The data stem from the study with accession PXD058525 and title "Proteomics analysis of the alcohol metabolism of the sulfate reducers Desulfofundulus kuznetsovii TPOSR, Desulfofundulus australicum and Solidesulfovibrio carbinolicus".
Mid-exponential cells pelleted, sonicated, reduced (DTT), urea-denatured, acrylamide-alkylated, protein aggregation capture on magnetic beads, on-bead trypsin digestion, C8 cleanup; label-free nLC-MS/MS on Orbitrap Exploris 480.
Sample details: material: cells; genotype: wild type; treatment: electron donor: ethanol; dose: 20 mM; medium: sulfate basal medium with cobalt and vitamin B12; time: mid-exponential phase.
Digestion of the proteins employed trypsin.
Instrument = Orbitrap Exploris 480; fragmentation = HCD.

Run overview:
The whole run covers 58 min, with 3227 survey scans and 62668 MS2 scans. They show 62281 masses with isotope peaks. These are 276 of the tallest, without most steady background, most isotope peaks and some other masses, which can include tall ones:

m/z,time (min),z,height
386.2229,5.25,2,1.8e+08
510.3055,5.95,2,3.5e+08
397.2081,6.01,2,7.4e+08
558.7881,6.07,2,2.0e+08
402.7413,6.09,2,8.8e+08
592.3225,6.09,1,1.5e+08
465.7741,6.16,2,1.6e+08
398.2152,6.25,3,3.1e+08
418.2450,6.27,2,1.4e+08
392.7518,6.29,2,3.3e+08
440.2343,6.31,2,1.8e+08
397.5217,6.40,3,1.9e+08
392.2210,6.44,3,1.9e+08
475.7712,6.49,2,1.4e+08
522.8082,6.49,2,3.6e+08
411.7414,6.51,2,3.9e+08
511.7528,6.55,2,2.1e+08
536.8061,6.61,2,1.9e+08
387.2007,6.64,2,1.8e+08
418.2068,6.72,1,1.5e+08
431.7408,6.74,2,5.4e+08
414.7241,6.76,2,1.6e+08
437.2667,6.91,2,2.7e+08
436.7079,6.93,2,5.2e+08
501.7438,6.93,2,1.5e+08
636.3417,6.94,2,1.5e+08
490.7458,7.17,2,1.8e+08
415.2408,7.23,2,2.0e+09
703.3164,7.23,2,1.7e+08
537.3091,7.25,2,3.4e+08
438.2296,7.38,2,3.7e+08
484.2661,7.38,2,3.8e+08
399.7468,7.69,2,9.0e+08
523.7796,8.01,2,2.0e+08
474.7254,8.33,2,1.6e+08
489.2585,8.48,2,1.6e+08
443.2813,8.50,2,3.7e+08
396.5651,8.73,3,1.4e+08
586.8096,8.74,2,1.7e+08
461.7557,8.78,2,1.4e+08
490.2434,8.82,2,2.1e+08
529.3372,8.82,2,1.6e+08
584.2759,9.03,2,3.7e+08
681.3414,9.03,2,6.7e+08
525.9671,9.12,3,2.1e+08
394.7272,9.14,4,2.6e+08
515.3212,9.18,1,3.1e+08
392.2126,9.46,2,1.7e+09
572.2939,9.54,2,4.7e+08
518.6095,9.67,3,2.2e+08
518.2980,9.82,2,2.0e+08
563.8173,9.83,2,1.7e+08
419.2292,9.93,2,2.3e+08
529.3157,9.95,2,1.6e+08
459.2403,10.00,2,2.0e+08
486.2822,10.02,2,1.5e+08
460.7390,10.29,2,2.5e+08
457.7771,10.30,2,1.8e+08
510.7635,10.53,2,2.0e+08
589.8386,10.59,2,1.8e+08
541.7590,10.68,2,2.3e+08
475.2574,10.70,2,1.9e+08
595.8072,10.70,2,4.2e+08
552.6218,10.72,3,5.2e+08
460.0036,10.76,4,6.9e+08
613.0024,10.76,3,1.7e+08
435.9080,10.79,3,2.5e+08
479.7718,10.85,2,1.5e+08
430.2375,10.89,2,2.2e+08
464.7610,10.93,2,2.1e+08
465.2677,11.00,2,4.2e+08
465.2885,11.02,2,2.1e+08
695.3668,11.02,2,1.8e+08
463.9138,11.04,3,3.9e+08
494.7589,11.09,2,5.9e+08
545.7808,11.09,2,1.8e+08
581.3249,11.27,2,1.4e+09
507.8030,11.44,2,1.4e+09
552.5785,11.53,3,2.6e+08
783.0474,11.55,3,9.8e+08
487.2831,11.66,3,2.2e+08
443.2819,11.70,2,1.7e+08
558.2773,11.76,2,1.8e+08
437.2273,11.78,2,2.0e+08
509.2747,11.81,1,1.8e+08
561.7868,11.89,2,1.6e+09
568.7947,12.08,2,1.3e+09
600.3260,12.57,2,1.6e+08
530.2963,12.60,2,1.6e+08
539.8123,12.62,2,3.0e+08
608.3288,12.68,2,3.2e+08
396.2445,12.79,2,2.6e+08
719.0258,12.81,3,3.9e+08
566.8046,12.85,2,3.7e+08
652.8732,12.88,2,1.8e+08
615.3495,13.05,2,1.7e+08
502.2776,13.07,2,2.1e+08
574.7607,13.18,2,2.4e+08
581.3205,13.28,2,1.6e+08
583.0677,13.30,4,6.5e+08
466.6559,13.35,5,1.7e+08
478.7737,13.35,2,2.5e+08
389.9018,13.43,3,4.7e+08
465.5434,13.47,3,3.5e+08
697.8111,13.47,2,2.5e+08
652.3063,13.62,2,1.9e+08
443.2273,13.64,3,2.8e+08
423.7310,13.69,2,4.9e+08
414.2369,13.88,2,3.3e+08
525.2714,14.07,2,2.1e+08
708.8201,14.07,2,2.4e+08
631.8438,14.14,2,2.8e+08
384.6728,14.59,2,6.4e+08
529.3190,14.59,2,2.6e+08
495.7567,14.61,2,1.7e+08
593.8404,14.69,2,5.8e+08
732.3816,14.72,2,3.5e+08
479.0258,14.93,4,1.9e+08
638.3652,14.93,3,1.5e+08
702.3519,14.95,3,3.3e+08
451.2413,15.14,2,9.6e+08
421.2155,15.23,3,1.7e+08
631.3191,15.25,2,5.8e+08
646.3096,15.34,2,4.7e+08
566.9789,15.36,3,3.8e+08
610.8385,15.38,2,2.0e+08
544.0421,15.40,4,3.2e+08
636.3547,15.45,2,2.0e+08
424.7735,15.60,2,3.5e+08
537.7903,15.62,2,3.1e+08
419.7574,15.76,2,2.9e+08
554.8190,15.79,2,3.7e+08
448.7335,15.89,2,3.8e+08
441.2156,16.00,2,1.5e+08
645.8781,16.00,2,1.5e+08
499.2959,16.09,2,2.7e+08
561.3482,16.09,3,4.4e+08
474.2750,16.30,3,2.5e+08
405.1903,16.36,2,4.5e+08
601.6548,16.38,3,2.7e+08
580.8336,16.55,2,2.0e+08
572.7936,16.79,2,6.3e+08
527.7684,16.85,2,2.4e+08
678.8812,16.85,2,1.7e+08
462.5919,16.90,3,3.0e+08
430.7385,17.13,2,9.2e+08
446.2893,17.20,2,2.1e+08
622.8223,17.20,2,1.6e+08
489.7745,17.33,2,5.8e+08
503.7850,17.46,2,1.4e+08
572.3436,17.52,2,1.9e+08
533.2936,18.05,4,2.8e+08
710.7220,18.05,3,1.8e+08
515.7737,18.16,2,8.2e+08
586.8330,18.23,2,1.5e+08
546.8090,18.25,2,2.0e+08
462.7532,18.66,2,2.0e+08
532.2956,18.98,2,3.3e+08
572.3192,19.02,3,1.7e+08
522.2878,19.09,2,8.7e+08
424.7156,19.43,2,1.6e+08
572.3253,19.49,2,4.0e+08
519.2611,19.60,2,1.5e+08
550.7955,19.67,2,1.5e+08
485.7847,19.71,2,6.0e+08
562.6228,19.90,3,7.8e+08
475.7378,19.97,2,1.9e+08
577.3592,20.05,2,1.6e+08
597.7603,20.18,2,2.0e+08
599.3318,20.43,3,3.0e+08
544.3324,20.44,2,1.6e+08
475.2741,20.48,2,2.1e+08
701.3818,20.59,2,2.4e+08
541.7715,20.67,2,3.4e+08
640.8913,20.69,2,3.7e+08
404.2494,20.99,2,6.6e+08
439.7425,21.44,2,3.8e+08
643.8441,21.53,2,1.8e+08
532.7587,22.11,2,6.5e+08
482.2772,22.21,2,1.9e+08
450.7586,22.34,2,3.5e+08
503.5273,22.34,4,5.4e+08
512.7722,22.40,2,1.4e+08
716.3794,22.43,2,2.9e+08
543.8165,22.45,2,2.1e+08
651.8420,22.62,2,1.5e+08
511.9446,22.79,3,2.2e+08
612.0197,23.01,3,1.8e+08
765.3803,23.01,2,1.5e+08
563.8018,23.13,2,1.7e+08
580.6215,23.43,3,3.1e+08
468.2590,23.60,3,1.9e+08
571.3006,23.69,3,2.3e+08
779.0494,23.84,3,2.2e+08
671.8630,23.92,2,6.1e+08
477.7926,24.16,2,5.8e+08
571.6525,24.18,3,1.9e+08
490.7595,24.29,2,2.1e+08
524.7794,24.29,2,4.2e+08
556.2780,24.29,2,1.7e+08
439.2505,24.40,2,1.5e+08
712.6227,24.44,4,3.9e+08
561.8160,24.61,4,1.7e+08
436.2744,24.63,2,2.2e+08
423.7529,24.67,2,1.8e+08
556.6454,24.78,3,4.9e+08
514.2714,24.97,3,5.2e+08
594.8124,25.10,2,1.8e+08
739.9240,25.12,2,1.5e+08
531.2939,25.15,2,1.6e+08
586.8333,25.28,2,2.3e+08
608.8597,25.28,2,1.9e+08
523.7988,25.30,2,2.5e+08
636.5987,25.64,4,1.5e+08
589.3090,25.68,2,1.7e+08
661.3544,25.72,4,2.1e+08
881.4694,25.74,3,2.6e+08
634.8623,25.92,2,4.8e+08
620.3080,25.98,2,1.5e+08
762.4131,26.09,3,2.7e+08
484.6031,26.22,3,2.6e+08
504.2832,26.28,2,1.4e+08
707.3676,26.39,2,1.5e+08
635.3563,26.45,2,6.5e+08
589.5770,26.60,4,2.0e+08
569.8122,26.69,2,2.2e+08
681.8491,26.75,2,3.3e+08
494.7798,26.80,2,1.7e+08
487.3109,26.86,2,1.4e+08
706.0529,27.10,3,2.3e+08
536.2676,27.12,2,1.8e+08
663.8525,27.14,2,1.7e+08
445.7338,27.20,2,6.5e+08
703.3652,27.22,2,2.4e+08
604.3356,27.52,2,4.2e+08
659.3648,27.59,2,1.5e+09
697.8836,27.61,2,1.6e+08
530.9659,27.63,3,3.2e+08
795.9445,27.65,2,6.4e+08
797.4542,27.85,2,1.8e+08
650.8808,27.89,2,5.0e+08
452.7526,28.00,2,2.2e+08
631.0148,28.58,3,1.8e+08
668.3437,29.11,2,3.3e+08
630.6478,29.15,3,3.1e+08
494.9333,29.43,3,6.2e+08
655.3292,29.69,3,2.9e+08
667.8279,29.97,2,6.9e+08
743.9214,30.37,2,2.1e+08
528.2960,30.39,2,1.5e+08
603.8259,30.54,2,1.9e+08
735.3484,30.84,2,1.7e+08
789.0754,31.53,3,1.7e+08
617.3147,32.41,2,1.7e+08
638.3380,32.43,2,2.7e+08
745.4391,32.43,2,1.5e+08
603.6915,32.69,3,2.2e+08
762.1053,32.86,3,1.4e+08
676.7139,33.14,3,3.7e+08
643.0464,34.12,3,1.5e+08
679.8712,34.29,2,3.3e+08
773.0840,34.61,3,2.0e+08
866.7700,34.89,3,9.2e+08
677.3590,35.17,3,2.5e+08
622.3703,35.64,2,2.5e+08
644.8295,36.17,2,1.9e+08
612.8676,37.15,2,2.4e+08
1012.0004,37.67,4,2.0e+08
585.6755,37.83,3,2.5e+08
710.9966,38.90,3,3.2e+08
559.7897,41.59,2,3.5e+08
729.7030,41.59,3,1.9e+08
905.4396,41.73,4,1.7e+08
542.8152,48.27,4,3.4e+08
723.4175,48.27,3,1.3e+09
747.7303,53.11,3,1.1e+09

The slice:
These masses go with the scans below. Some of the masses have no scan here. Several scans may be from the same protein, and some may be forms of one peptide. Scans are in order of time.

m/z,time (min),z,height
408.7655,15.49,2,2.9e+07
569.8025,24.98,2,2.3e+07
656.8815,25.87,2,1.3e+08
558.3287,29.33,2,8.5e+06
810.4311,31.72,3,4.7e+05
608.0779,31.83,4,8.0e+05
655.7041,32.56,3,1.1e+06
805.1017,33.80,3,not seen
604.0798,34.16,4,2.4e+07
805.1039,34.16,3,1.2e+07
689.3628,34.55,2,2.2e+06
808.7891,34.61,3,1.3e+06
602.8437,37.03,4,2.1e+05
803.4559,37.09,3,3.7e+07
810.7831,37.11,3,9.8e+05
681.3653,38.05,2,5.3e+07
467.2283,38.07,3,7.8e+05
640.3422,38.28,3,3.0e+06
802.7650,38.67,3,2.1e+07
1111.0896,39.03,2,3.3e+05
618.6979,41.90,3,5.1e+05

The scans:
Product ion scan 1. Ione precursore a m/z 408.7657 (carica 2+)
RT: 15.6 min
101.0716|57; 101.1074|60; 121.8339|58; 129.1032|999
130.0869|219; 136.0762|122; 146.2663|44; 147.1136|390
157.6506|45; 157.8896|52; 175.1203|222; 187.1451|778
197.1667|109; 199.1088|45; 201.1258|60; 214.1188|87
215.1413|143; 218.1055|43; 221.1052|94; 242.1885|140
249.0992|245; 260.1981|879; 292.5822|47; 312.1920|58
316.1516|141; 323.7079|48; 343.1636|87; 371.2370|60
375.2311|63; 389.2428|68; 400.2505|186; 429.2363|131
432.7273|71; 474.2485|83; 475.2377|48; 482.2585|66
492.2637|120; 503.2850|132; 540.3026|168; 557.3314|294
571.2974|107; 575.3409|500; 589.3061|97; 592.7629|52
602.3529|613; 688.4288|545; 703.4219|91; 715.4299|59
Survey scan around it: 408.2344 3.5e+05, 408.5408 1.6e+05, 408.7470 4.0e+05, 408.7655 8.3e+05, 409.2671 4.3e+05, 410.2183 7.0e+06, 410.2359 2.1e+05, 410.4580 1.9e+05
Likeliest peptide: KLSIDLK
Conf.: strong
From: Molybdopterin oxidoreductase (C3Y92_08225, A0A4P6HJE4, Solidesulfovibrio carbinolicus)
Marked peaks: 129.1032 = y1-H2O, 260.1981 = y2, 688.4288 = y6, 575.3409 = y5, 147.1136 = y1, 557.3314 = b5, 130.0869 = y1-NH3, 400.2505 = parent-NH3++, 540.3026 = b5-NH3, 316.1516 = internal SID, 242.1885 = b2, 429.2363 = internal LSID, 375.2311 = y3, 101.1074 = a1, 312.1920 = b3-NH3

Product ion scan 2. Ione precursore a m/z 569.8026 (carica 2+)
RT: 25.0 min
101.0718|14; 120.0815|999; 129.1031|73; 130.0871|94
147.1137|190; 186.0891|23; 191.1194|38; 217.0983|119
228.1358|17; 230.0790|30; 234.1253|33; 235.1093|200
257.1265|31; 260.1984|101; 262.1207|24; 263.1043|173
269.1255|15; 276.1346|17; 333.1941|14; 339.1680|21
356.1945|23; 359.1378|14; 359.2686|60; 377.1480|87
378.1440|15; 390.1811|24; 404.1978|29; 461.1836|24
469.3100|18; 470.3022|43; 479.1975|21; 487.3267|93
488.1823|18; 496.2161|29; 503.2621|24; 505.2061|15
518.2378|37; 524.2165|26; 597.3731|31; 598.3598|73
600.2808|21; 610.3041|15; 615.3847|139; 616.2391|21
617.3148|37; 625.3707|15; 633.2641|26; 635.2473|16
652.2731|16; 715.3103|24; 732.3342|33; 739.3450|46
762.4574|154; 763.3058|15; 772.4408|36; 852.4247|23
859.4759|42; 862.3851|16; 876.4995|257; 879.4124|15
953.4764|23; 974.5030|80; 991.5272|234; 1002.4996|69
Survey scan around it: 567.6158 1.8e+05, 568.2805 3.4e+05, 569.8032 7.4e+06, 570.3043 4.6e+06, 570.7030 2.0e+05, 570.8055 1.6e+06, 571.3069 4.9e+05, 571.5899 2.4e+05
Likeliest peptide: FDNFQQVIK
Conf.: very strong
From: Molybdopterin oxidoreductase (C3Y92_08225, A0A4P6HJE4, Solidesulfovibrio carbinolicus)
Marked peaks: 120.0815 = Imm-F, 876.4995 = y7, 991.5272 = y8, 235.1093 = a2, 147.1137 = y1, 263.1043 = b2, 762.4574 = y6, 615.3847 = y5, 260.1984 = y2, 130.0871 = y1-NH3, 487.3267 = y4, 377.1480 = b3, 974.5030 = y8-NH3, 129.1031 = y1-H2O, 598.3598 = y5-NH3, 359.2686 = y3, 470.3022 = y4-NH3, 859.4759 = y7-NH3, 518.2378 = internal NFQQ, 234.1253 = internal NF-CO, 257.1265 = internal QQ, 230.0790 = internal DN, 404.1978 = internal FQQ, 524.2165 = b4, 503.2621 = internal FQQV, 262.1207 = internal NF, 390.1811 = internal NFQ, 356.1945 = internal QQV, 228.1358 = internal QV, 276.1346 = internal FQ, 652.2731 = b5, 862.3851 = b7-NH3, 635.2473 = b5-NH3, 763.3058 = b6-NH3, 879.4124 = b7, 505.2061 = internal DNFQ, 101.0718 = Imm-Q, 359.1378 = b3-H2O

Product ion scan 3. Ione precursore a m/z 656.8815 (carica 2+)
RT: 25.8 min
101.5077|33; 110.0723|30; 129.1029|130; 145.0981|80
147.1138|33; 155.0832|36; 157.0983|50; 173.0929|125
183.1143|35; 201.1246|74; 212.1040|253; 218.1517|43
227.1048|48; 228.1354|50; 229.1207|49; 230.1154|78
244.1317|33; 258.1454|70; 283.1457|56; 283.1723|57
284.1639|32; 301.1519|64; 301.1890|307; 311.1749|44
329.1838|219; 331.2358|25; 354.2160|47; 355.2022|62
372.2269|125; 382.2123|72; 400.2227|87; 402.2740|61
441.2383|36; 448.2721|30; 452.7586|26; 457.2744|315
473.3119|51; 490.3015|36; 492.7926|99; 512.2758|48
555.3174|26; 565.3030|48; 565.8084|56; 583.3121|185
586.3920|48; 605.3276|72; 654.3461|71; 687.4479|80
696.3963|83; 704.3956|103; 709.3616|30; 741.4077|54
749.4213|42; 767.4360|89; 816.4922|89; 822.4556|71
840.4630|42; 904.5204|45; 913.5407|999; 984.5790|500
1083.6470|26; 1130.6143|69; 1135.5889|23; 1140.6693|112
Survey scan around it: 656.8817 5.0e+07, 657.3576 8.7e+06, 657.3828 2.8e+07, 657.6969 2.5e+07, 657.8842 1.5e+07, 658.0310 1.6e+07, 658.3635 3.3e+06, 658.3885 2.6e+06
Likeliest peptide: ATGVAPETLAAIAK
Conf.: very strong
From: Molybdopterin oxidoreductase (C3Y92_08225, A0A4P6HJE4, Solidesulfovibrio carbinolicus)
Marked peaks: 913.5407 = y9, 984.5790 = y10, 457.2744 = y9++, 301.1890 = a4, 212.1040 = b3-H2O, 329.1838 = b4, 583.3121 = internal PETLAA, 129.1029 = y1-H2O, 372.2269 = a5, 173.0929 = b2, 1140.6693 = y12, 492.7926 = y10++, 816.4922 = y8, 400.2227 = b5, 687.4479 = y7, 145.0981 = a2, 230.1154 = b3, 201.1246 = y2-NH3, 382.2123 = b5-H2O, 258.1454 = internal TGV, 402.2740 = y4, 473.3119 = y5, 157.0983 = internal GV, 228.1354 = internal GVA, 512.2758 = internal PETLA, 586.3920 = y6, 227.1048 = internal PE, 311.1749 = b4-H2O, 218.1517 = y2, 155.0832 = b2-H2O, 441.2383 = internal PETL, 147.1138 = y1, 448.2721 = y9-H2O++, 709.3616 = b8-H2O, 1083.6470 = y11, 331.2358 = y3
Likely co-fragmented peptide: EVIFHTLPESLVDKNTK, charge 3, m/z 657.36; its peaks: 229.1207 = b2, 490.3015 = y4, 605.3276 = y5, 704.3956 = y6, 840.4630 = b7, 904.5204 = y8, 1130.6143 = y10

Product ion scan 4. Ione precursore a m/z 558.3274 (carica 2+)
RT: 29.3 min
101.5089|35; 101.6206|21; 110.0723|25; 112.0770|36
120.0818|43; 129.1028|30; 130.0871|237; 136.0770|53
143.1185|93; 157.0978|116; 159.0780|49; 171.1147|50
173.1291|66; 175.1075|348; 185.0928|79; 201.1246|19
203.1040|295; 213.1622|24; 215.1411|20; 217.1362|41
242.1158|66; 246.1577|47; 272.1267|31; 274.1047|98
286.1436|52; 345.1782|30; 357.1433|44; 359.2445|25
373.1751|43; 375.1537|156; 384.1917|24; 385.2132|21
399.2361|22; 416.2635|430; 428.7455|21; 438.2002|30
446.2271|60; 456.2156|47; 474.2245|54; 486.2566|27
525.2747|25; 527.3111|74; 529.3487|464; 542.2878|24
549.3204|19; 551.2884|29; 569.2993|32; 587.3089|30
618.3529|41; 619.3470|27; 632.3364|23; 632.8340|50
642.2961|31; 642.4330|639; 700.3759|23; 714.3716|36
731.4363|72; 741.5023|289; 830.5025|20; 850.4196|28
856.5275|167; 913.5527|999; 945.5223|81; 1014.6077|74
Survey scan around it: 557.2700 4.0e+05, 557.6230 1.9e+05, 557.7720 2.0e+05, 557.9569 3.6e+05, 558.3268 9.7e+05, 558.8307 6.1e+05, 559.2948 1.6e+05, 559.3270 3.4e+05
Likeliest peptide: TTGDVLLGLAR
Conf.: very strong
From: Molybdopterin oxidoreductase (C3Y92_08225, A0A4P6HJE4, Solidesulfovibrio carbinolicus)
Marked peaks: 913.5527 = y9, 642.4330 = y6, 529.3487 = y5, 416.2635 = y4, 175.1075 = a2, 203.1040 = b2, 741.5023 = y7, 856.5275 = y8, 375.1537 = b4, 274.1047 = internal TGD, 185.0928 = b2-H2O, 1014.6077 = y10, 242.1158 = b3-H2O, 446.2271 = a5, 474.2245 = b5, 159.0780 = internal TG, 246.1577 = y2, 456.2156 = b5-H2O, 357.1433 = b4-H2O, 373.1751 = internal TGDV, 569.2993 = b6-H2O, 272.1267 = internal GDV, 587.3089 = b6, 359.2445 = y3, 213.1622 = internal VL, 399.2361 = y4-NH3, 549.3204 = parent-H2O++
Likely co-fragmented peptide: AVDVLESLAAK, charge 2, m/z 558.32; its peaks: 171.1147 = b2, 286.1436 = b3, 385.2132 = b4, 618.3529 = y6, 714.3716 = b7, 731.4363 = y7, 830.5025 = y8

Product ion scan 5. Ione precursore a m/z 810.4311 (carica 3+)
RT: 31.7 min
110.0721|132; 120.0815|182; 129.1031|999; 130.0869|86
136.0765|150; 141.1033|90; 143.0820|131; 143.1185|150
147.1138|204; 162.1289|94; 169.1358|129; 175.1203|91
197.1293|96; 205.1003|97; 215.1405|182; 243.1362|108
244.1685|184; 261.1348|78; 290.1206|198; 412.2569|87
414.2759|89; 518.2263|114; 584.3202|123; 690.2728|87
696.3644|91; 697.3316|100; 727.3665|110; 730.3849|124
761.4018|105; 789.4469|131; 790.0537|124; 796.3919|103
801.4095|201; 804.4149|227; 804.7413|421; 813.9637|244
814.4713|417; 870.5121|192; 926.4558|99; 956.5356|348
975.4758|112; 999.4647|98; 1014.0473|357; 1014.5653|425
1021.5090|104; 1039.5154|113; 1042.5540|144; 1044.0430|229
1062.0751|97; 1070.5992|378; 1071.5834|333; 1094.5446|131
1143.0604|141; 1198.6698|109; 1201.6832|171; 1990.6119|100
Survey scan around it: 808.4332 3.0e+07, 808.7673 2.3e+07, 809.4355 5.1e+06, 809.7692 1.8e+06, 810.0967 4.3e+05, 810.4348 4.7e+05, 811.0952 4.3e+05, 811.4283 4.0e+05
Likeliest peptide: AAM(+15.99)LDGDLPAFLKGVESGKTPAPK
Conf.: strong
From: Molybdopterin oxidoreductase (C3Y92_08225, A0A4P6HJE4, Solidesulfovibrio carbinolicus)
Marked peaks: 129.1031 = y1-H2O, 804.7413 = parent-NH3+++, 814.4713 = y16++ isotope, 1070.5992 = y11, 1014.0473 = y20++, 956.5356 = y19++, 813.9637 = y16++, 804.4149 = parent-H2O+++, 147.1138 = y1, 290.1206 = b3, 870.5121 = y17++, 244.1685 = y2, 120.0815 = Imm-F, 143.0820 = b2, 518.2263 = b5, 1198.6698 = y12, 1062.0751 = y21-NH3++, 690.2728 = b7, 412.2569 = y4, 130.0869 = y1-NH3

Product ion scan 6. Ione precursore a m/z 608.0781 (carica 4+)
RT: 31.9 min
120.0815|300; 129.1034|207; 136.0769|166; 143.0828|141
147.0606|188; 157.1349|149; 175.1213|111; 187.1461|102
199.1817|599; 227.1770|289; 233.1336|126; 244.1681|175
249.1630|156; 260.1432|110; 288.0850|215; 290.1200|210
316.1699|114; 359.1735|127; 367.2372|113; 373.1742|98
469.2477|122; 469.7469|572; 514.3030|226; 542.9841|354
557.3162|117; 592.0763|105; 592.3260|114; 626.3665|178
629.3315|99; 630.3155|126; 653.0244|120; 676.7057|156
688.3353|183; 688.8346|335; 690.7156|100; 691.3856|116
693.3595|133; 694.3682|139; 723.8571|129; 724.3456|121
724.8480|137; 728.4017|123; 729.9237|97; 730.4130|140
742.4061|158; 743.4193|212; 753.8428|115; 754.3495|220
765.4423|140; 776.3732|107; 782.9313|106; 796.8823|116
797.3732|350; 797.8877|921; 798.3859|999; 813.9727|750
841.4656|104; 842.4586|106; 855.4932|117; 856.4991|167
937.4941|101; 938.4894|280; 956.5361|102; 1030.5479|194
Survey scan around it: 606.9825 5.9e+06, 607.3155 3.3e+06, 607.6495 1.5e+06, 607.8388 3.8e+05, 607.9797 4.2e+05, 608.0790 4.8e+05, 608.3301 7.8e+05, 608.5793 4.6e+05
Same neutral mass as scan 5, in a different charge state and at about the same time. Shared peaks include that scan's b2, b3, y2, y16++ and y19++.
Likeliest peptide: AAM(+15.99)LDGDLPAFLKGVESGKTPAPK
Conf.: strong
From: Molybdopterin oxidoreductase (C3Y92_08225, A0A4P6HJE4, Solidesulfovibrio carbinolicus)
Marked peaks: 813.9727 = y16++, 542.9841 = y16+++, 120.0815 = Imm-F, 290.1200 = b3, 129.1034 = y1-H2O, 244.1681 = y2, 143.0828 = b2, 765.4423 = y15++, 592.3260 = parent-CH4SO++++ isotope, 592.0763 = parent-CH4SO++++, 956.5361 = y19++, 729.9237 = y14++

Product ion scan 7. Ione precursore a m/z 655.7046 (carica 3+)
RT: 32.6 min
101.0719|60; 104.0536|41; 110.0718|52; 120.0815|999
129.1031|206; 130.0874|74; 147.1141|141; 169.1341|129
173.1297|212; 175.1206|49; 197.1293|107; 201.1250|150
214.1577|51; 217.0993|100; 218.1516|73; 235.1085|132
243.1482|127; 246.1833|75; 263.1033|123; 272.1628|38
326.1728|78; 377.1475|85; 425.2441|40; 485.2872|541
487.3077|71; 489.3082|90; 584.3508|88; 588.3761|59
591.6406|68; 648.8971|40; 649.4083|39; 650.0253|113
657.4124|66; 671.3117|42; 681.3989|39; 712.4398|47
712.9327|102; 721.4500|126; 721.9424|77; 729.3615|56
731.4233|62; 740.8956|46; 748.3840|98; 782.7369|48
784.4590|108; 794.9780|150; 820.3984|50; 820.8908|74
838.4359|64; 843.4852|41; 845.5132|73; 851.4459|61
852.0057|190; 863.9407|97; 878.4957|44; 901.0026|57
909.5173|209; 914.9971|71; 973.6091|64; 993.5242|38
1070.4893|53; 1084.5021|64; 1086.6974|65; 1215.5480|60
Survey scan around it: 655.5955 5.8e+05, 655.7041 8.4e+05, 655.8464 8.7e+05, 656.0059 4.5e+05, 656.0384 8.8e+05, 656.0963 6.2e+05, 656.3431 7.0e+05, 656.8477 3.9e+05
Compared with scan 2, this peptide measures about 826.50 Da heavier. The peaks in common include scan 2's b2, b3 and y1. Shifted by that mass: that scan's y2 to 1086.6974 (y10 here).
Likeliest peptide: FDNFQQVIKEKVASLAK
Conf.: very strong
From: Molybdopterin oxidoreductase (C3Y92_08225, A0A4P6HJE4, Solidesulfovibrio carbinolicus)
Marked peaks: 120.0815 = Imm-F, 909.5173 = y16++, 129.1031 = y1-H2O, 852.0057 = y15++, 794.9780 = y14++, 201.1250 = y2-NH3, 147.1141 = y1, 235.1085 = a2, 721.4500 = y13++, 263.1033 = b2, 650.0253 = parent-NH3+++, 712.9327 = y13-NH3++, 489.3082 = y5, 377.1475 = b3, 130.0874 = y1-NH3, 218.1516 = y2, 845.5132 = y8, 487.3077 = y9++, 657.4124 = y12++, 1086.6974 = y10, 973.6091 = y9, 101.0719 = Imm-Q, 588.3761 = y6, 901.0026 = b16-H2O++, 712.4398 = y13-H2O++, 843.4852 = y15-NH3++, 648.8971 = y12-NH3++, 272.1628 = internal ASL
Likely co-fragmented peptide: QLENPDKFDFFVPAAAR, charge 3, m/z 655.67; its peaks: 175.1206 = y1, 485.2872 = y5, 731.4233 = y7, 878.4957 = y8, 993.5242 = y9

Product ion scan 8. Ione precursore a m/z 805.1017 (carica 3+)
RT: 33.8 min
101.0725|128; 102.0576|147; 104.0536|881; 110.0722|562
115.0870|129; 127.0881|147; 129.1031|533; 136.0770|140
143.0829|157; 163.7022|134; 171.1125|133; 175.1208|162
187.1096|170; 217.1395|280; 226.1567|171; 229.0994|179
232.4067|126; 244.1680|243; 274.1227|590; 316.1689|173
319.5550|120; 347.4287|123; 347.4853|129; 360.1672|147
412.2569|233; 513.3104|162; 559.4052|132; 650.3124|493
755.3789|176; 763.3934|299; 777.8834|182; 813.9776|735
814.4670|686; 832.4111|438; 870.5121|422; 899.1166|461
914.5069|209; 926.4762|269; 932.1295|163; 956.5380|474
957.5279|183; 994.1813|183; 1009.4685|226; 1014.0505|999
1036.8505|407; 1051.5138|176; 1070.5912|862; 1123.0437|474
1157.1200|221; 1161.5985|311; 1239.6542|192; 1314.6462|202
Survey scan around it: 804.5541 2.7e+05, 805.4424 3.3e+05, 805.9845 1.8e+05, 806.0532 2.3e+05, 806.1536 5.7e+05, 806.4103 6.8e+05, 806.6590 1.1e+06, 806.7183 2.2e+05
Against scan 5, the neutral mass is about 15.99 Da lighter. Recurring here: scan 5's b2, y2, y4, y11, y16++, y17++, y19++ and y20++.
Likeliest peptide: AAMLDGDLPAFLKGVESGKTPAPK
Conf.: strong
From: Molybdopterin oxidoreductase (C3Y92_08225, A0A4P6HJE4, Solidesulfovibrio carbinolicus)
Marked peaks: 1014.0505 = y20++, 104.0536 = Imm-M, 1070.5912 = y11, 813.9776 = y16++, 274.1227 = b3, 129.1031 = y1-H2O, 956.5380 = y19++, 870.5121 = y17++, 244.1680 = y2, 412.2569 = y4, 914.5069 = y9, 316.1689 = internal AML, 226.1567 = y2-H2O, 513.3104 = y5, 143.0829 = b2, 115.0870 = a2

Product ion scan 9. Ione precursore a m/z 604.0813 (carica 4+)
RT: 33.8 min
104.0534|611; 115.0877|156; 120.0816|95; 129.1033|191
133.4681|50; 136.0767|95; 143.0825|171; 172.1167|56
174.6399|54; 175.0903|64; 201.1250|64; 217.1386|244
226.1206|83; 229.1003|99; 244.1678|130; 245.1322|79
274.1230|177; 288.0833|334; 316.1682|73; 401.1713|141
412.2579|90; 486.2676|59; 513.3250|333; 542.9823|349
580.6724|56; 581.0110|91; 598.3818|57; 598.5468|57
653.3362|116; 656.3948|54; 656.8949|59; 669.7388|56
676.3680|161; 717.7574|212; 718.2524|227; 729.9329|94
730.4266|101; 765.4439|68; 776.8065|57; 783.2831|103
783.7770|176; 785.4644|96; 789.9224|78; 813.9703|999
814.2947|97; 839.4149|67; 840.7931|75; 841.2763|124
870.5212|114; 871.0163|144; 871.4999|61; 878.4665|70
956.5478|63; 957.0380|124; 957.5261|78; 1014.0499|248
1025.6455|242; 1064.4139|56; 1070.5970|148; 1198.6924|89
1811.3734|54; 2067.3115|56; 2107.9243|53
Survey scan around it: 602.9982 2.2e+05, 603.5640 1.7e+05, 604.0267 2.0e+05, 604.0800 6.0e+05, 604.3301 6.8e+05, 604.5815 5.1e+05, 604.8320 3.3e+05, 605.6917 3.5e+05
Same neutral mass as scan 8, in a different charge state and at about the same time. Recurring here: scan 8's b3, y2, y4, y11, y16++, y17++, y19++ and y20++.
Likeliest peptide: AAMLDGDLPAFLKGVESGKTPAPK
Conf.: very strong
From: Molybdopterin oxidoreductase (C3Y92_08225, A0A4P6HJE4, Solidesulfovibrio carbinolicus)
Marked peaks: 813.9703 = y16++, 104.0534 = Imm-M, 542.9823 = y16+++, 288.0833 = internal DGD, 1014.0499 = y20++, 217.1386 = internal ML-CO, 129.1033 = y1-H2O, 274.1230 = b3, 143.0825 = b2, 676.3680 = y20+++, 115.0877 = a2, 1070.5970 = y11, 871.0163 = y17++ isotope, 401.1713 = internal LDGD, 244.1678 = y2, 870.5212 = y17++, 785.4644 = y8, 120.0816 = Imm-F, 729.9329 = y14++, 581.0110 = y17+++ isotope, 412.2579 = y4, 1198.6924 = y12, 245.1322 = internal ML, 316.1682 = internal PAF, 765.4439 = y15++, 956.5478 = y19++, 656.8949 = y13++ isotope, 580.6724 = y17+++, 656.3948 = y13++

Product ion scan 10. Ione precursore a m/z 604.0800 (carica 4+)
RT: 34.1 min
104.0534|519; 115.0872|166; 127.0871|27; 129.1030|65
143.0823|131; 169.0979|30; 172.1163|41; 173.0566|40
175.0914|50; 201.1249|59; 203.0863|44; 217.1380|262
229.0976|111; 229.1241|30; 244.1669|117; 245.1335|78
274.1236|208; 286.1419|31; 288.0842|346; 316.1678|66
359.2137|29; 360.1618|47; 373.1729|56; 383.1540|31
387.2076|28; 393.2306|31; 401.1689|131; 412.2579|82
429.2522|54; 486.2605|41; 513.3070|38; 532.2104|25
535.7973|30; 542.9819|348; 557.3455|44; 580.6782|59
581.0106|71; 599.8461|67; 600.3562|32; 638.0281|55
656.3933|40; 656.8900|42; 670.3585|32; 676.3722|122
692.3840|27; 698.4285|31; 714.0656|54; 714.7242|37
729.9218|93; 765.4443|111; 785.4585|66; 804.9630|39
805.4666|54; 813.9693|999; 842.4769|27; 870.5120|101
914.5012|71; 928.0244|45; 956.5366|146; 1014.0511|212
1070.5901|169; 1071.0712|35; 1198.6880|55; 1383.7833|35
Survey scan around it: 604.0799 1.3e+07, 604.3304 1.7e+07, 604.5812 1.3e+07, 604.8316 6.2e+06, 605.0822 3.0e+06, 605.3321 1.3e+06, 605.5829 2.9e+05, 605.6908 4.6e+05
The same precursor as scan 9 and at about the same time. Recurring here: scan 9's y15++, y16++, y16+++, y17++, y17+++, y19++, y20++ and y20+++.
Likeliest peptide: AAMLDGDLPAFLKGVESGKTPAPK
Conf.: very strong
From: Molybdopterin oxidoreductase (C3Y92_08225, A0A4P6HJE4, Solidesulfovibrio carbinolicus)
Marked peaks: 813.9693 = y16++, 104.0534 = Imm-M, 542.9819 = y16+++, 288.0842 = internal DGD, 217.1380 = internal ML-CO, 1014.0511 = y20++, 274.1236 = b3, 1070.5901 = y11, 115.0872 = a2, 956.5366 = y19++, 401.1689 = internal LDGD, 143.0823 = b2, 676.3722 = y20+++, 244.1669 = y2, 765.4443 = y15++, 870.5120 = y17++, 729.9218 = y14++, 412.2579 = y4, 245.1335 = internal ML, 914.5012 = y9, 581.0106 = y17+++ isotope, 599.8461 = y12++, 316.1678 = internal PAF, 785.4585 = y8, 129.1030 = y1-H2O, 580.6782 = y17+++, 373.1729 = internal GVES, 1198.6880 = y12, 638.0281 = y19+++, 714.0656 = y21+++, 429.2522 = internal LPAF, 805.4666 = y16-H2O++ isotope, 175.0914 = internal AM-CO, 360.1618 = internal MLD, 928.0244 = y18++, 557.3455 = internal PAFLK, 203.0863 = internal AM, 656.8900 = y13++ isotope, 656.3933 = y13++, 173.0566 = internal DG, 804.9630 = y16-H2O++, 513.3070 = y5, 286.1419 = internal LDG, 698.4285 = y7, 393.2306 = y8++, 535.7973 = y11++, 169.0979 = internal PA, 359.2137 = a4, 387.2076 = b4

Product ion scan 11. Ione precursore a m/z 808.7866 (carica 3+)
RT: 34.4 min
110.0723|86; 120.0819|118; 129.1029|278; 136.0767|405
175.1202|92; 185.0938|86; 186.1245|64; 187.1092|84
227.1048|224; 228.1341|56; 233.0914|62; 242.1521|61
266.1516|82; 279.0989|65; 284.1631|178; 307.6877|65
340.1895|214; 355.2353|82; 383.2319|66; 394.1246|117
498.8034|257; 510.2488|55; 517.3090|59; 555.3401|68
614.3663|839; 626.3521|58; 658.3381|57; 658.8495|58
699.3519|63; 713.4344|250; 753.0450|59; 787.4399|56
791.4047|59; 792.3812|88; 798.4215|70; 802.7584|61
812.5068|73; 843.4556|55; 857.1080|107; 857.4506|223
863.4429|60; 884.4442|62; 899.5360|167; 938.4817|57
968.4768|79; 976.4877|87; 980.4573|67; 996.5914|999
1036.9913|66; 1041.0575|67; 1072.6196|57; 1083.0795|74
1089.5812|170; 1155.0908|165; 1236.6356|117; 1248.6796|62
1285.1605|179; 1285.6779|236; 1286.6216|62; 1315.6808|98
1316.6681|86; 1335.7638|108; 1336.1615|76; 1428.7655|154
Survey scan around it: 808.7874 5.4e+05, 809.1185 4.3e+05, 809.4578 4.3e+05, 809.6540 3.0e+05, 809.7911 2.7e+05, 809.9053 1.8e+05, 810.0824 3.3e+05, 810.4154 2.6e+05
Likeliest peptide: INKPGGVYM(+15.99)LPELPSVVPGALTR
Conf.: very strong
From: Molybdopterin oxidoreductase (C3Y92_08225, A0A4P6HJE4, Solidesulfovibrio carbinolicus)
Marked peaks: 996.5914 = y10, 614.3663 = y6, 136.0767 = Imm-Y, 498.8034 = y10++, 713.4344 = y7, 227.1048 = internal PE, 340.1895 = internal LPE, 284.1631 = b6++, 1089.5812 = b10, 899.5360 = y9, 1428.7655 = b13, 1335.7638 = y13, 1315.6808 = b12, 175.1202 = y1, 976.4877 = b9, 185.0938 = internal PS, 187.1092 = internal SV, 812.5068 = y8, 798.4215 = b15-NH3++, 555.3401 = y11++, 383.2319 = internal PSVV, 307.6877 = y6++, 186.1245 = y3-H2O++, 242.1521 = internal GAL, 517.3090 = y5, 658.3381 = b12++, 228.1341 = b2

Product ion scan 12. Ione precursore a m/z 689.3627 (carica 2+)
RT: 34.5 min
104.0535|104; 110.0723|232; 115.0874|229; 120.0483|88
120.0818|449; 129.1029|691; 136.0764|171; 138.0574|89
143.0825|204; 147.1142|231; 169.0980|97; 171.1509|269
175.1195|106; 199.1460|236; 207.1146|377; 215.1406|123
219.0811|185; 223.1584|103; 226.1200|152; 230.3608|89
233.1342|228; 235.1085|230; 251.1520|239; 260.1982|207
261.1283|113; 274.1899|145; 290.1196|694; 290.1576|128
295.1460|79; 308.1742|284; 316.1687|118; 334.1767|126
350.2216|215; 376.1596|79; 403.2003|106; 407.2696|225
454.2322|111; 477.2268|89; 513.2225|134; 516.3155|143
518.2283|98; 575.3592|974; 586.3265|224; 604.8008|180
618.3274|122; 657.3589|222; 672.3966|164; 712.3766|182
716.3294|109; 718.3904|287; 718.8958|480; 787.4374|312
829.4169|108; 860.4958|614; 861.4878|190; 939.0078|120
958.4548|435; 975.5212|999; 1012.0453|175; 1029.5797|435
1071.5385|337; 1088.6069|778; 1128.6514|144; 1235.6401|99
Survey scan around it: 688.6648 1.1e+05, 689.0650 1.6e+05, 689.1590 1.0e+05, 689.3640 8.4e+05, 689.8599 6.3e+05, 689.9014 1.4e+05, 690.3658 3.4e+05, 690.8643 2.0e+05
Compared with scan 5, this peptide measures about 1051.56 Da lighter. Shared peaks include scan 5's b2, b3, b5 and y1.
Likeliest peptide: AAM(+15.99)LDGDLPAFLK
Conf.: very strong
From: Molybdopterin oxidoreductase (C3Y92_08225, A0A4P6HJE4, Solidesulfovibrio carbinolicus)
Marked peaks: 975.5212 = y9, 575.3592 = y5, 1088.6069 = y10, 290.1196 = b3, 129.1029 = y1-H2O, 860.4958 = y8, 120.0818 = Imm-F, 147.1142 = y1, 115.0874 = a2, 407.2696 = y3, 586.3265 = y11-CH4SO++, 657.3589 = parent-CH4SO++, 260.1982 = y2, 143.0825 = b2, 226.1200 = b3-CH4SO, 618.3274 = y11++, 316.1687 = internal PAF, 454.2322 = b5-CH4SO, 403.2003 = b4, 104.0535 = Imm-M, 1235.6401 = y11, 518.2283 = b5

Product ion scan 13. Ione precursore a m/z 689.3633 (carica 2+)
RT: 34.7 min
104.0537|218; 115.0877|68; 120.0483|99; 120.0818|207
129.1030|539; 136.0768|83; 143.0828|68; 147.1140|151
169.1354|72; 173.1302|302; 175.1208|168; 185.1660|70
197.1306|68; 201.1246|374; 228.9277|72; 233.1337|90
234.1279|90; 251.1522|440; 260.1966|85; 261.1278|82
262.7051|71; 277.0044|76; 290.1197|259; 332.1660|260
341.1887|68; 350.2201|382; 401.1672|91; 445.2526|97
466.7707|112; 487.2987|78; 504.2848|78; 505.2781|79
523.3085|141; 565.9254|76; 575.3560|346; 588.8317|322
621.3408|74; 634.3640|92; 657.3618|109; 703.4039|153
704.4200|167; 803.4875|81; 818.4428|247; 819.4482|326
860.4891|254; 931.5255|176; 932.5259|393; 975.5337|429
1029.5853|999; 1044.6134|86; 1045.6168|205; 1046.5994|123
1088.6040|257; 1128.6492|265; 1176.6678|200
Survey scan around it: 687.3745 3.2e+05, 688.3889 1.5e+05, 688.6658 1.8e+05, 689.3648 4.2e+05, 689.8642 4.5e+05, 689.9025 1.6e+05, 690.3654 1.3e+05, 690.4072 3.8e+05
The same precursor as scan 12 and at about the same time. Recurring here: that scan's b2, b3, y1, y2, y5, y8, y9 and y10.
Likeliest peptide: AAM(+15.99)LDGDLPAFLK
Conf.: very strong
From: Molybdopterin oxidoreductase (C3Y92_08225, A0A4P6HJE4, Solidesulfovibrio carbinolicus)
Marked peaks: 129.1030 = y1-H2O, 975.5337 = y9, 575.3560 = y5, 332.1660 = internal AM(+15.99)L, 290.1197 = b3, 1088.6040 = y10, 860.4891 = y8, 104.0537 = Imm-M, 120.0818 = Imm-F, 147.1140 = y1, 657.3618 = parent-CH4SO++, 401.1672 = internal LDGD, 260.1966 = y2, 115.0877 = a2, 143.0828 = b2

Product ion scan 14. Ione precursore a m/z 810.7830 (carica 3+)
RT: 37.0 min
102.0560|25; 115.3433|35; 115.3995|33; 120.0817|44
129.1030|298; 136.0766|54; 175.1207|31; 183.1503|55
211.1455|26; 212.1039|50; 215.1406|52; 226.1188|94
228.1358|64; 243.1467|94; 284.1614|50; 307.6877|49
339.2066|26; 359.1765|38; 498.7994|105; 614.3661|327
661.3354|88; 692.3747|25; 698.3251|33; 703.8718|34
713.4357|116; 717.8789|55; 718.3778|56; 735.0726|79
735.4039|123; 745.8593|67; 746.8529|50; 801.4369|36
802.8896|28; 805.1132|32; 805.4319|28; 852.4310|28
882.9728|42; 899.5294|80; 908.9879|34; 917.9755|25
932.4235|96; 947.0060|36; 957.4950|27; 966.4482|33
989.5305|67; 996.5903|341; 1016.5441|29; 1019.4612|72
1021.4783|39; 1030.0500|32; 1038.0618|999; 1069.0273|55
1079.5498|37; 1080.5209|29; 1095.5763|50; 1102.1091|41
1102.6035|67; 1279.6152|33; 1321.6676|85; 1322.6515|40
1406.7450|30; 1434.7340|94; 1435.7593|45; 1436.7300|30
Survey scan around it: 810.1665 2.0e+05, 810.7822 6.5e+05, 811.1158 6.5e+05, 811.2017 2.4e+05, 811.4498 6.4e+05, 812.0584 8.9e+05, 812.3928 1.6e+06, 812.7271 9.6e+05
Compared with scan 11, the neutral mass is about 5.99 Da heavier. The peaks in common include scan 11's b2, y1, y6, y6++, y7, y9, y10 and y10++. Moved by the same mass, divided by the ion's charge: that scan's b12 to 1321.6676, b12++ to 661.3354, b13 to 1434.7340.
Likeliest peptide: INKPGGVYMLPELPSVVPGALTR, carrying a sodium ion in place of a proton (+21.982 Da) at an undetermined site
Conf.: strong
From: Molybdopterin oxidoreductase (C3Y92_08225, A0A4P6HJE4, Solidesulfovibrio carbinolicus)
Marked peaks: 1038.0618 = y20++, 996.5903 = y10, 614.3661 = y6, 735.4039 = y21+++ isotope, 713.4357 = y7, 498.7994 = y10++, 243.1467 = internal NK, 1434.7340 = b13, 226.1188 = internal PGA, 661.3354 = b12++, 1321.6676 = b12, 899.5294 = y9, 735.0726 = y21+++, 1102.6035 = y21++ isotope, 989.5305 = y19++, 228.1358 = b2, 718.3778 = b13++ isotope, 183.1503 = internal LP-CO, 717.8789 = b13++, 136.0766 = Imm-Y, 215.1406 = internal LT, 284.1614 = internal PSV, 212.1039 = internal PGG, 307.6877 = y6++, 882.9728 = y16++, 1102.1091 = y21++, 801.4369 = y15++, 908.9879 = b17++, 805.1132 = parent-NH3+++, 175.1207 = y1, 339.2066 = b3-NH3, 211.1455 = internal LP, 692.3747 = y20+++

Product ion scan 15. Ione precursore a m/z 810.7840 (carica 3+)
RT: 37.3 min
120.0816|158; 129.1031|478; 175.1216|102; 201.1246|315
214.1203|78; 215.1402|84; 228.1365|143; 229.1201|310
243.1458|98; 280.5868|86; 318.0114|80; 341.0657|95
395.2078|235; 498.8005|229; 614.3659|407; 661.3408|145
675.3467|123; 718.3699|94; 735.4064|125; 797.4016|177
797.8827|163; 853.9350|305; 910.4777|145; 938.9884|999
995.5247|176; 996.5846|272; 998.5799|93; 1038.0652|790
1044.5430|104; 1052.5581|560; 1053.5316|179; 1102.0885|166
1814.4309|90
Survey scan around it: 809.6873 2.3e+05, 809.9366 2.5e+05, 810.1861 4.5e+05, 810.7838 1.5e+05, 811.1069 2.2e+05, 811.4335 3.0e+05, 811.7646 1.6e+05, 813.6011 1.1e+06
Likeliest peptide: INKPGGVYMLPELPSVVPGALTR, carrying a sodium ion in place of a proton (+21.982 Da) at an undetermined site
Conf.: weak
From: Molybdopterin oxidoreductase (C3Y92_08225, A0A4P6HJE4, Solidesulfovibrio carbinolicus), if the peptide is right
Marked peaks: 1038.0652 = y20++, 614.3659 = y6, 996.5846 = y10, 498.8005 = y10++, 1102.0885 = y21++, 661.3408 = b12++, 228.1365 = b2, 175.1216 = y1, 214.1203 = internal GGV

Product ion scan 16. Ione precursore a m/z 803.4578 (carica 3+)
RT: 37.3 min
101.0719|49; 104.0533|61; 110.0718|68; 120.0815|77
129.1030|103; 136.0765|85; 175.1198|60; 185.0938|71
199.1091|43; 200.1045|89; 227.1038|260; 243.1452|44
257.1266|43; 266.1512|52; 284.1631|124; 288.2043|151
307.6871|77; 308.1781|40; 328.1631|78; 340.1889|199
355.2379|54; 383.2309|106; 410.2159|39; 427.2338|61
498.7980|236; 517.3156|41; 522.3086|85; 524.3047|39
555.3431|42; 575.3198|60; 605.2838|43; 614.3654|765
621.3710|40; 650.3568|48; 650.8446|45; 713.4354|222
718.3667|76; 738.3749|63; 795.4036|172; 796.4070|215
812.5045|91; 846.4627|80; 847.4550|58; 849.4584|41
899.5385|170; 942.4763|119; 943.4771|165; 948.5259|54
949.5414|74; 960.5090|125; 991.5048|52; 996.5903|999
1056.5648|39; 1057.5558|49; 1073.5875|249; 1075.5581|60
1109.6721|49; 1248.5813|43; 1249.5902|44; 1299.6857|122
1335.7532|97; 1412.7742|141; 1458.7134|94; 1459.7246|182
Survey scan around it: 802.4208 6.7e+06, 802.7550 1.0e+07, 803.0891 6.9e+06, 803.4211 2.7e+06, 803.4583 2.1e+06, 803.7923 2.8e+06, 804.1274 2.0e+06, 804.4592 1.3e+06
Relative to scan 11, this peptide measures about 15.99 Da lighter. Recurring here: scan 11's y6, y6++, y7, y8, y9, y10, y10++ and y11++. Moved by the same mass: scan 11's b9 to 960.5090, b10 to 1073.5875, b12 to 1299.6857, b13 to 1412.7742.
Likeliest peptide: INKPGGVYMLPELPSVVPGALTR
Conf.: very strong
From: Molybdopterin oxidoreductase (C3Y92_08225, A0A4P6HJE4, Solidesulfovibrio carbinolicus)
Marked peaks: 996.5903 = y10, 614.3654 = y6, 227.1038 = internal PE, 1073.5875 = b10, 498.7980 = y10++, 713.4354 = y7, 340.1889 = internal LPE, 899.5385 = y9, 943.4771 = b9-NH3, 1412.7742 = b13, 960.5090 = b9, 284.1631 = internal PSV, 1299.6857 = b12, 383.2309 = internal PSVV, 812.5045 = y8, 136.0765 = Imm-Y, 307.6871 = y6++, 185.0938 = internal PS, 104.0533 = Imm-M, 175.1198 = y1, 266.1512 = internal PSV-H2O, 1109.6721 = y11, 243.1452 = internal NK, 605.2838 = internal PGGVYM, 199.1091 = internal PE-CO, 555.3431 = y11++, 517.3156 = y5, 1056.5648 = b10-NH3
Likely co-fragmented peptide: AGAQVITAHVPLSSMFGYATDLR, charge 3, m/z 802.42; its peaks: 200.1045 = b3, 288.2043 = y2, 328.1631 = b4, 427.2338 = b5, 575.3198 = y5, 795.4036 = y7, 849.4584 = b9, 942.4763 = y8

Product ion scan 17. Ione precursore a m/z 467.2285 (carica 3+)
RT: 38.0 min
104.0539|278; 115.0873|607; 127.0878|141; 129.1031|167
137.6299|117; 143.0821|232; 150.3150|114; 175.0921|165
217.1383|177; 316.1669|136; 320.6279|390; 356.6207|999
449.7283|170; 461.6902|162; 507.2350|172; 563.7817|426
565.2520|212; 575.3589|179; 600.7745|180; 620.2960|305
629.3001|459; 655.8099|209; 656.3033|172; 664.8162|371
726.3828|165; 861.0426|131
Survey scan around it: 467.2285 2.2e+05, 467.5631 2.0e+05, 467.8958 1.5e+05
Compared with scan 12, the neutral mass is about 21.95 Da heavier. The peaks in common include scan 12's b2 and y5. Moved by the same mass, divided by the ion's charge: that scan's y11++ to 629.3001.
Likeliest peptide: AAMLDGDLPAFLK + a calcium ion in place of two protons (+37.947 Da) (site open)
Conf.: strong
From: Molybdopterin oxidoreductase (C3Y92_08225, A0A4P6HJE4, Solidesulfovibrio carbinolicus)
Marked peaks: 115.0873 = a2, 629.3001 = y11++, 563.7817 = y10++, 664.8162 = y12++, 620.2960 = y11-H2O++, 104.0539 = Imm-M, 143.0821 = b2, 655.8099 = y12-H2O++, 575.3589 = y5, 656.3033 = y12-NH3++, 507.2350 = y9++, 449.7283 = y8++, 129.1031 = y1-H2O, 316.1669 = internal PAF

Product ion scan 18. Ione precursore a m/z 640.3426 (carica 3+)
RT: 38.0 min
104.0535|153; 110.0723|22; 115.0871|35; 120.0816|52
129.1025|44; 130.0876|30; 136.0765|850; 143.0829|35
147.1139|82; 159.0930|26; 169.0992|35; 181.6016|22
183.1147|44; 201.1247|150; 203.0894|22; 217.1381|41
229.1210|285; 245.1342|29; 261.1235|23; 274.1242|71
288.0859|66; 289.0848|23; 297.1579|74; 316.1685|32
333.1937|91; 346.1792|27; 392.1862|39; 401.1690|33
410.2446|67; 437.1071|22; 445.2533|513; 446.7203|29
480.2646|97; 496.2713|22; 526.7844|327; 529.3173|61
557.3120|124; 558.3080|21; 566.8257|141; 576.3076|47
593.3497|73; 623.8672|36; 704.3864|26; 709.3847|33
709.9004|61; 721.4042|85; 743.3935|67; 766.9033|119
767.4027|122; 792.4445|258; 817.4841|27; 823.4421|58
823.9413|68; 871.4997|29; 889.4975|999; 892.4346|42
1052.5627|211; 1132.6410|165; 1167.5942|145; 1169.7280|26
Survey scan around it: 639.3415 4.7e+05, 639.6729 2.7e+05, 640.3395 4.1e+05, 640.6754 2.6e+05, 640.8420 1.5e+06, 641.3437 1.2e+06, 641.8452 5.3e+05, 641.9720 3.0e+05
Against scan 8, the neutral mass is about 494.28 Da lighter. The peaks in common include scan 8's b2 and b3. Moved by the same mass, divided by the ion's charge: that scan's y11 to 576.3076 (y6 here), y16++ to 566.8257 (y11++ here), y19++ to 709.3847 (y14++ here), y20++ to 766.9033 (y15++ here).
Likeliest peptide: AAMLDGDLPAFLKGVESGK
Conf.: very strong
From: Molybdopterin oxidoreductase (C3Y92_08225, A0A4P6HJE4, Solidesulfovibrio carbinolicus)
Marked peaks: 1132.6410 = y11, 104.0535 = Imm-M, 566.8257 = y11++, 767.4027 = y15++ isotope, 766.9033 = y15++, 147.1139 = y1, 274.1242 = b3, 823.9413 = y16++ isotope, 823.4421 = y16++, 120.0816 = Imm-F, 576.3076 = y6, 129.1025 = y1-H2O, 143.0829 = b2, 115.0871 = a2, 709.3847 = y14++, 130.0876 = y1-NH3, 817.4841 = y8, 704.3864 = y7, 558.3080 = y11-NH3++
Likely co-fragmented peptide: LDYPAQLFWK, charge 2, m/z 640.84; its peaks: 229.1210 = b2, 333.1937 = y2, 392.1862 = b3, 480.2646 = y3, 593.3497 = y4, 721.4042 = y5, 792.4445 = y6, 889.4975 = y7, 1052.5627 = y8, 1167.5942 = y9

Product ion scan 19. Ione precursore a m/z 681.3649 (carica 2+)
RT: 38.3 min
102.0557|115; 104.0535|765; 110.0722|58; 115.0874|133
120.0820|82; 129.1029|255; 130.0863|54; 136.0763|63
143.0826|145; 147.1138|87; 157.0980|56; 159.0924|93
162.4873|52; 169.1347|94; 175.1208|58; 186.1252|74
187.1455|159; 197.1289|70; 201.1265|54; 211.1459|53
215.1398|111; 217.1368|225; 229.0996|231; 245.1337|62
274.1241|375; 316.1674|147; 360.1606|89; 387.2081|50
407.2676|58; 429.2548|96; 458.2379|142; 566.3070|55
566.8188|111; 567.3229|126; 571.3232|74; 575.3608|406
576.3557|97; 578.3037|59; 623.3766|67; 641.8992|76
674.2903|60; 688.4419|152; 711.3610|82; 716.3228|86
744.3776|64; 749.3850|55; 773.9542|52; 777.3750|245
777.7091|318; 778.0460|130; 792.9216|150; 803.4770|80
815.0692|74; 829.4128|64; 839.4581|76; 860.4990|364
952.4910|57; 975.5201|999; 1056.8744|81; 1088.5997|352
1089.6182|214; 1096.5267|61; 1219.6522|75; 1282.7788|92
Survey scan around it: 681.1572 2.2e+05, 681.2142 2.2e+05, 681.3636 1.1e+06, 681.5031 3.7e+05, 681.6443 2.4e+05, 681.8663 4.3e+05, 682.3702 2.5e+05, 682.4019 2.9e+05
Relative to scan 12, the neutral mass is about 16.00 Da lighter. Shared peaks include scan 12's b2, y1, y3, y5, y8, y9 and y10. Shifted by that mass: scan 12's b3 to 274.1241, b4 to 387.2081, y11 to 1219.6522.
Likeliest peptide: AAMLDGDLPAFLK
Conf.: very strong
From: Molybdopterin oxidoreductase (C3Y92_08225, A0A4P6HJE4, Solidesulfovibrio carbinolicus)
Marked peaks: 975.5201 = y9, 104.0535 = Imm-M, 575.3608 = y5, 274.1241 = b3, 860.4990 = y8, 1088.5997 = y10, 129.1029 = y1-H2O, 217.1368 = internal ML-CO, 688.4419 = y6, 316.1674 = internal PAF, 143.0826 = b2, 115.0874 = a2, 429.2548 = internal LPAF, 360.1606 = internal MLD, 147.1138 = y1, 120.0820 = Imm-F, 803.4770 = y7, 1219.6522 = y11, 245.1337 = internal ML, 674.2903 = b7, 407.2676 = y3, 130.0863 = y1-NH3, 211.1459 = internal LP, 387.2081 = b4

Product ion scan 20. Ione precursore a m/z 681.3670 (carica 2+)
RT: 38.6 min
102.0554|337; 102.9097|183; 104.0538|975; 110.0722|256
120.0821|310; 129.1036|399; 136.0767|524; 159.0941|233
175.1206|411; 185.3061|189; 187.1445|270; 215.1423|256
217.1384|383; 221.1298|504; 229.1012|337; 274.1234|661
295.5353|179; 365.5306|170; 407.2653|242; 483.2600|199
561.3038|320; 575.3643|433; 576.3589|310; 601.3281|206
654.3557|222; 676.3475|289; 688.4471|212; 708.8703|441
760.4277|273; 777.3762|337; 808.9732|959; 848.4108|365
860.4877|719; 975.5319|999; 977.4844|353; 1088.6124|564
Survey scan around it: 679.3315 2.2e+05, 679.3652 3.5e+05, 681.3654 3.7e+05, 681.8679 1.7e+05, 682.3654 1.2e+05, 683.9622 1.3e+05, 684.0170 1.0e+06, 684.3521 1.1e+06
The same precursor as scan 19 and at about the same time. The peaks in common include that scan's b3, y3, y5, y6, y8, y9 and y10.
Likeliest peptide: AAMLDGDLPAFLK
Conf.: very strong
From: Molybdopterin oxidoreductase (C3Y92_08225, A0A4P6HJE4, Solidesulfovibrio carbinolicus)
Marked peaks: 975.5319 = y9, 104.0538 = Imm-M, 860.4877 = y8, 274.1234 = b3, 1088.6124 = y10, 575.3643 = y5, 129.1036 = y1-H2O, 120.0821 = Imm-F, 407.2653 = y3, 688.4471 = y6, 601.3281 = y11-H2O++

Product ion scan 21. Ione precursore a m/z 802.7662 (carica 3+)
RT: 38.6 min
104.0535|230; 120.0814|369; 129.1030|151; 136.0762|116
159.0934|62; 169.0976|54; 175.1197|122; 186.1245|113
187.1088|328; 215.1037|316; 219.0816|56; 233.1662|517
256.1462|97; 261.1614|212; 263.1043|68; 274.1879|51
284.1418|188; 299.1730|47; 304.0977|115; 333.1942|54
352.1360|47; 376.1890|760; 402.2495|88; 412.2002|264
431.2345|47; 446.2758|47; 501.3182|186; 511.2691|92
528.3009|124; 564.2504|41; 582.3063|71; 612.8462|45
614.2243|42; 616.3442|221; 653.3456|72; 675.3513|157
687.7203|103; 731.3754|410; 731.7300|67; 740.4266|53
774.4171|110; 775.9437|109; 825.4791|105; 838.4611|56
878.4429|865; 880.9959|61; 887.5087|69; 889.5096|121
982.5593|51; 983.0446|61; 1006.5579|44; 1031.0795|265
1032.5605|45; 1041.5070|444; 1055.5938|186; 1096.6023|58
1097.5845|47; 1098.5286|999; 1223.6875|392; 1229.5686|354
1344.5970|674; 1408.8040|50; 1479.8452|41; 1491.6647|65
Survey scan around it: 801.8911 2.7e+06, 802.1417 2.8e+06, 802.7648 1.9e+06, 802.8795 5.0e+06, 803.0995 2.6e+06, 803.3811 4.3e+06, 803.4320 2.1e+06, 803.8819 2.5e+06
Likeliest peptide: DVMPWQVAAGKPAPALVGGDLWK
Conf.: very strong
From: Molybdopterin oxidoreductase (C3Y92_08225, A0A4P6HJE4, Solidesulfovibrio carbinolicus)
Marked peaks: 1223.6875 = y12, 187.1088 = a2, 215.1037 = b2, 1031.0795 = y20++, 412.2002 = internal PWQ, 104.0535 = Imm-M, 1055.5938 = y10, 675.3513 = y6, 129.1030 = y1-H2O, 528.3009 = y10++, 889.5096 = y18++, 774.4171 = y7, 775.9437 = y16++, 825.4791 = y17++, 687.7203 = y20+++, 511.2691 = internal PWQV, 653.3456 = internal PWQVAA, 582.3063 = internal PWQVA, 887.5087 = y8, 159.0934 = Imm-W, 880.9959 = y18-NH3++, 1096.6023 = y21++, 333.1942 = y2, 740.4266 = y15++, 982.5593 = y19++, 1408.8040 = y14, 446.2758 = y3, 299.1730 = internal QVA, 1479.8452 = y15

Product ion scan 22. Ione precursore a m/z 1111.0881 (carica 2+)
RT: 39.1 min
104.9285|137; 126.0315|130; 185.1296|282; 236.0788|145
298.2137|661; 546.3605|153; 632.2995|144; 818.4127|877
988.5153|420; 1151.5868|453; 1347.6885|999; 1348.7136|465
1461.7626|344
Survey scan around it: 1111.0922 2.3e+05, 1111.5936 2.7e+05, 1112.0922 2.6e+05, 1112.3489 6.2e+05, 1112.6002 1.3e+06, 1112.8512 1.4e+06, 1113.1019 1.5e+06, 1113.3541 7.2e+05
Likeliest peptide: ALLIYDANPVYGLPEAATMAK
Conf.: strong
From: Molybdopterin oxidoreductase (C3Y92_08225, A0A4P6HJE4, Solidesulfovibrio carbinolicus)
Marked peaks: 1347.6885 = y13, 818.4127 = y8, 298.2137 = b3, 1151.5868 = y11, 988.5153 = y10, 1461.7626 = y14, 185.1296 = b2

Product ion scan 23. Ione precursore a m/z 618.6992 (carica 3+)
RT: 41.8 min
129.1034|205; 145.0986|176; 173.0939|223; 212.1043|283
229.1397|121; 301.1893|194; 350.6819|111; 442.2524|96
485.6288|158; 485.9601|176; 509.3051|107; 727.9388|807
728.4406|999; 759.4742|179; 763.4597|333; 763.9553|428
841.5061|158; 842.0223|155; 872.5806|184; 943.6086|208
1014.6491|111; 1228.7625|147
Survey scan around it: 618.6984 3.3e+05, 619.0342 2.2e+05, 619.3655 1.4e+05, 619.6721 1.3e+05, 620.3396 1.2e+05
Compared with scan 3, the neutral mass is about 541.33 Da heavier. The peaks in common include scan 3's b2. Shifted by that mass: scan 3's y2 to 759.4742 (y8 here), y3 to 872.5806 (y9 here), y4 to 943.6086 (y10 here), y5 to 1014.6491 (y11 here), y7 to 1228.7625 (y13 here).
Likeliest peptide: ATGVAPETLAAIAKALASAK
Conf.: strong
From: Molybdopterin oxidoreductase (C3Y92_08225, A0A4P6HJE4, Solidesulfovibrio carbinolicus)
Marked peaks: 728.4406 = y15++ isotope, 727.9388 = y15++, 763.9553 = y16++ isotope, 763.4597 = y16++, 212.1043 = b3-H2O, 173.0939 = b2, 943.6086 = y10, 129.1034 = y1-H2O, 872.5806 = y9, 759.4742 = y8, 145.0986 = a2, 841.5061 = y18++, 1228.7625 = y13, 1014.6491 = y11

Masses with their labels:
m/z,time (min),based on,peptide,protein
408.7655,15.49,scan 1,KLSIDLK,Molybdopterin oxidoreductase (A0A4P6HJE4)
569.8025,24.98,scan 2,FDNFQQVIK,Molybdopterin oxidoreductase (A0A4P6HJE4)
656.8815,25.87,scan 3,ATGVAPETLAAIAK,Molybdopterin oxidoreductase (A0A4P6HJE4)
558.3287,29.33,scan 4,TTGDVLLGLAR,Molybdopterin oxidoreductase (A0A4P6HJE4)
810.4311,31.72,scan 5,AAM(+15.99)LDGDLPAFLKGVESGKTPAPK,Molybdopterin oxidoreductase (A0A4P6HJE4)
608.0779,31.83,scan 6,AAM(+15.99)LDGDLPAFLKGVESGKTPAPK,Molybdopterin oxidoreductase (A0A4P6HJE4)
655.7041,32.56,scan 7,FDNFQQVIKEKVASLAK,Molybdopterin oxidoreductase (A0A4P6HJE4)
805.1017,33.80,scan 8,AAMLDGDLPAFLKGVESGKTPAPK,Molybdopterin oxidoreductase (A0A4P6HJE4)
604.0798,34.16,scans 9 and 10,AAMLDGDLPAFLKGVESGKTPAPK,Molybdopterin oxidoreductase (A0A4P6HJE4)
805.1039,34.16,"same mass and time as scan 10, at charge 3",AAMLDGDLPAFLKGVESGKTPAPK,Molybdopterin oxidoreductase (A0A4P6HJE4)
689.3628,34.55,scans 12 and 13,AAM(+15.99)LDGDLPAFLK,Molybdopterin oxidoreductase (A0A4P6HJE4)
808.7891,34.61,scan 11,INKPGGVYM(+15.99)LPELPSVVPGALTR,Molybdopterin oxidoreductase (A0A4P6HJE4)
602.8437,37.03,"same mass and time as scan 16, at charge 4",INKPGGVYMLPELPSVVPGALTR,Molybdopterin oxidoreductase (A0A4P6HJE4)
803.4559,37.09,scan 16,INKPGGVYMLPELPSVVPGALTR,Molybdopterin oxidoreductase (A0A4P6HJE4)
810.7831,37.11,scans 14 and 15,"INKPGGVYMLPELPSVVPGALTR and a sodium ion in place of a proton (+21.982 Da), position not fixed by the fragments",Molybdopterin oxidoreductase (A0A4P6HJE4)
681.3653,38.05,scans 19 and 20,AAMLDGDLPAFLK,Molybdopterin oxidoreductase (A0A4P6HJE4)
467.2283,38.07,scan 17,AAMLDGDLPAFLK with a calcium ion in place of two protons (+37.947 Da) (unlocalised),Molybdopterin oxidoreductase (A0A4P6HJE4)
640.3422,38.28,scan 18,AAMLDGDLPAFLKGVESGK,Molybdopterin oxidoreductase (A0A4P6HJE4)
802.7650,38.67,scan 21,DVMPWQVAAGKPAPALVGGDLWK,Molybdopterin oxidoreductase (A0A4P6HJE4)
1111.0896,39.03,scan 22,ALLIYDANPVYGLPEAATMAK,Molybdopterin oxidoreductase (A0A4P6HJE4)
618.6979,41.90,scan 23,ATGVAPETLAAIAKALASAK,Molybdopterin oxidoreductase (A0A4P6HJE4)

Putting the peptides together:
- Scans 1, 2, 3, 4, 5, 6, 7, 8, 9, 10, 11, 12, 13, 14, 16, 17, 18, 19, 20, 21, 22 and 23: 12 peptides of Molybdopterin oxidoreductase (C3Y92_08225, A0A4P6HJE4, Solidesulfovibrio carbinolicus). These scans cover residues 304-323, 355-422, 486-520 and 529-551 of its 716 residues. Scan 15 may belong here too.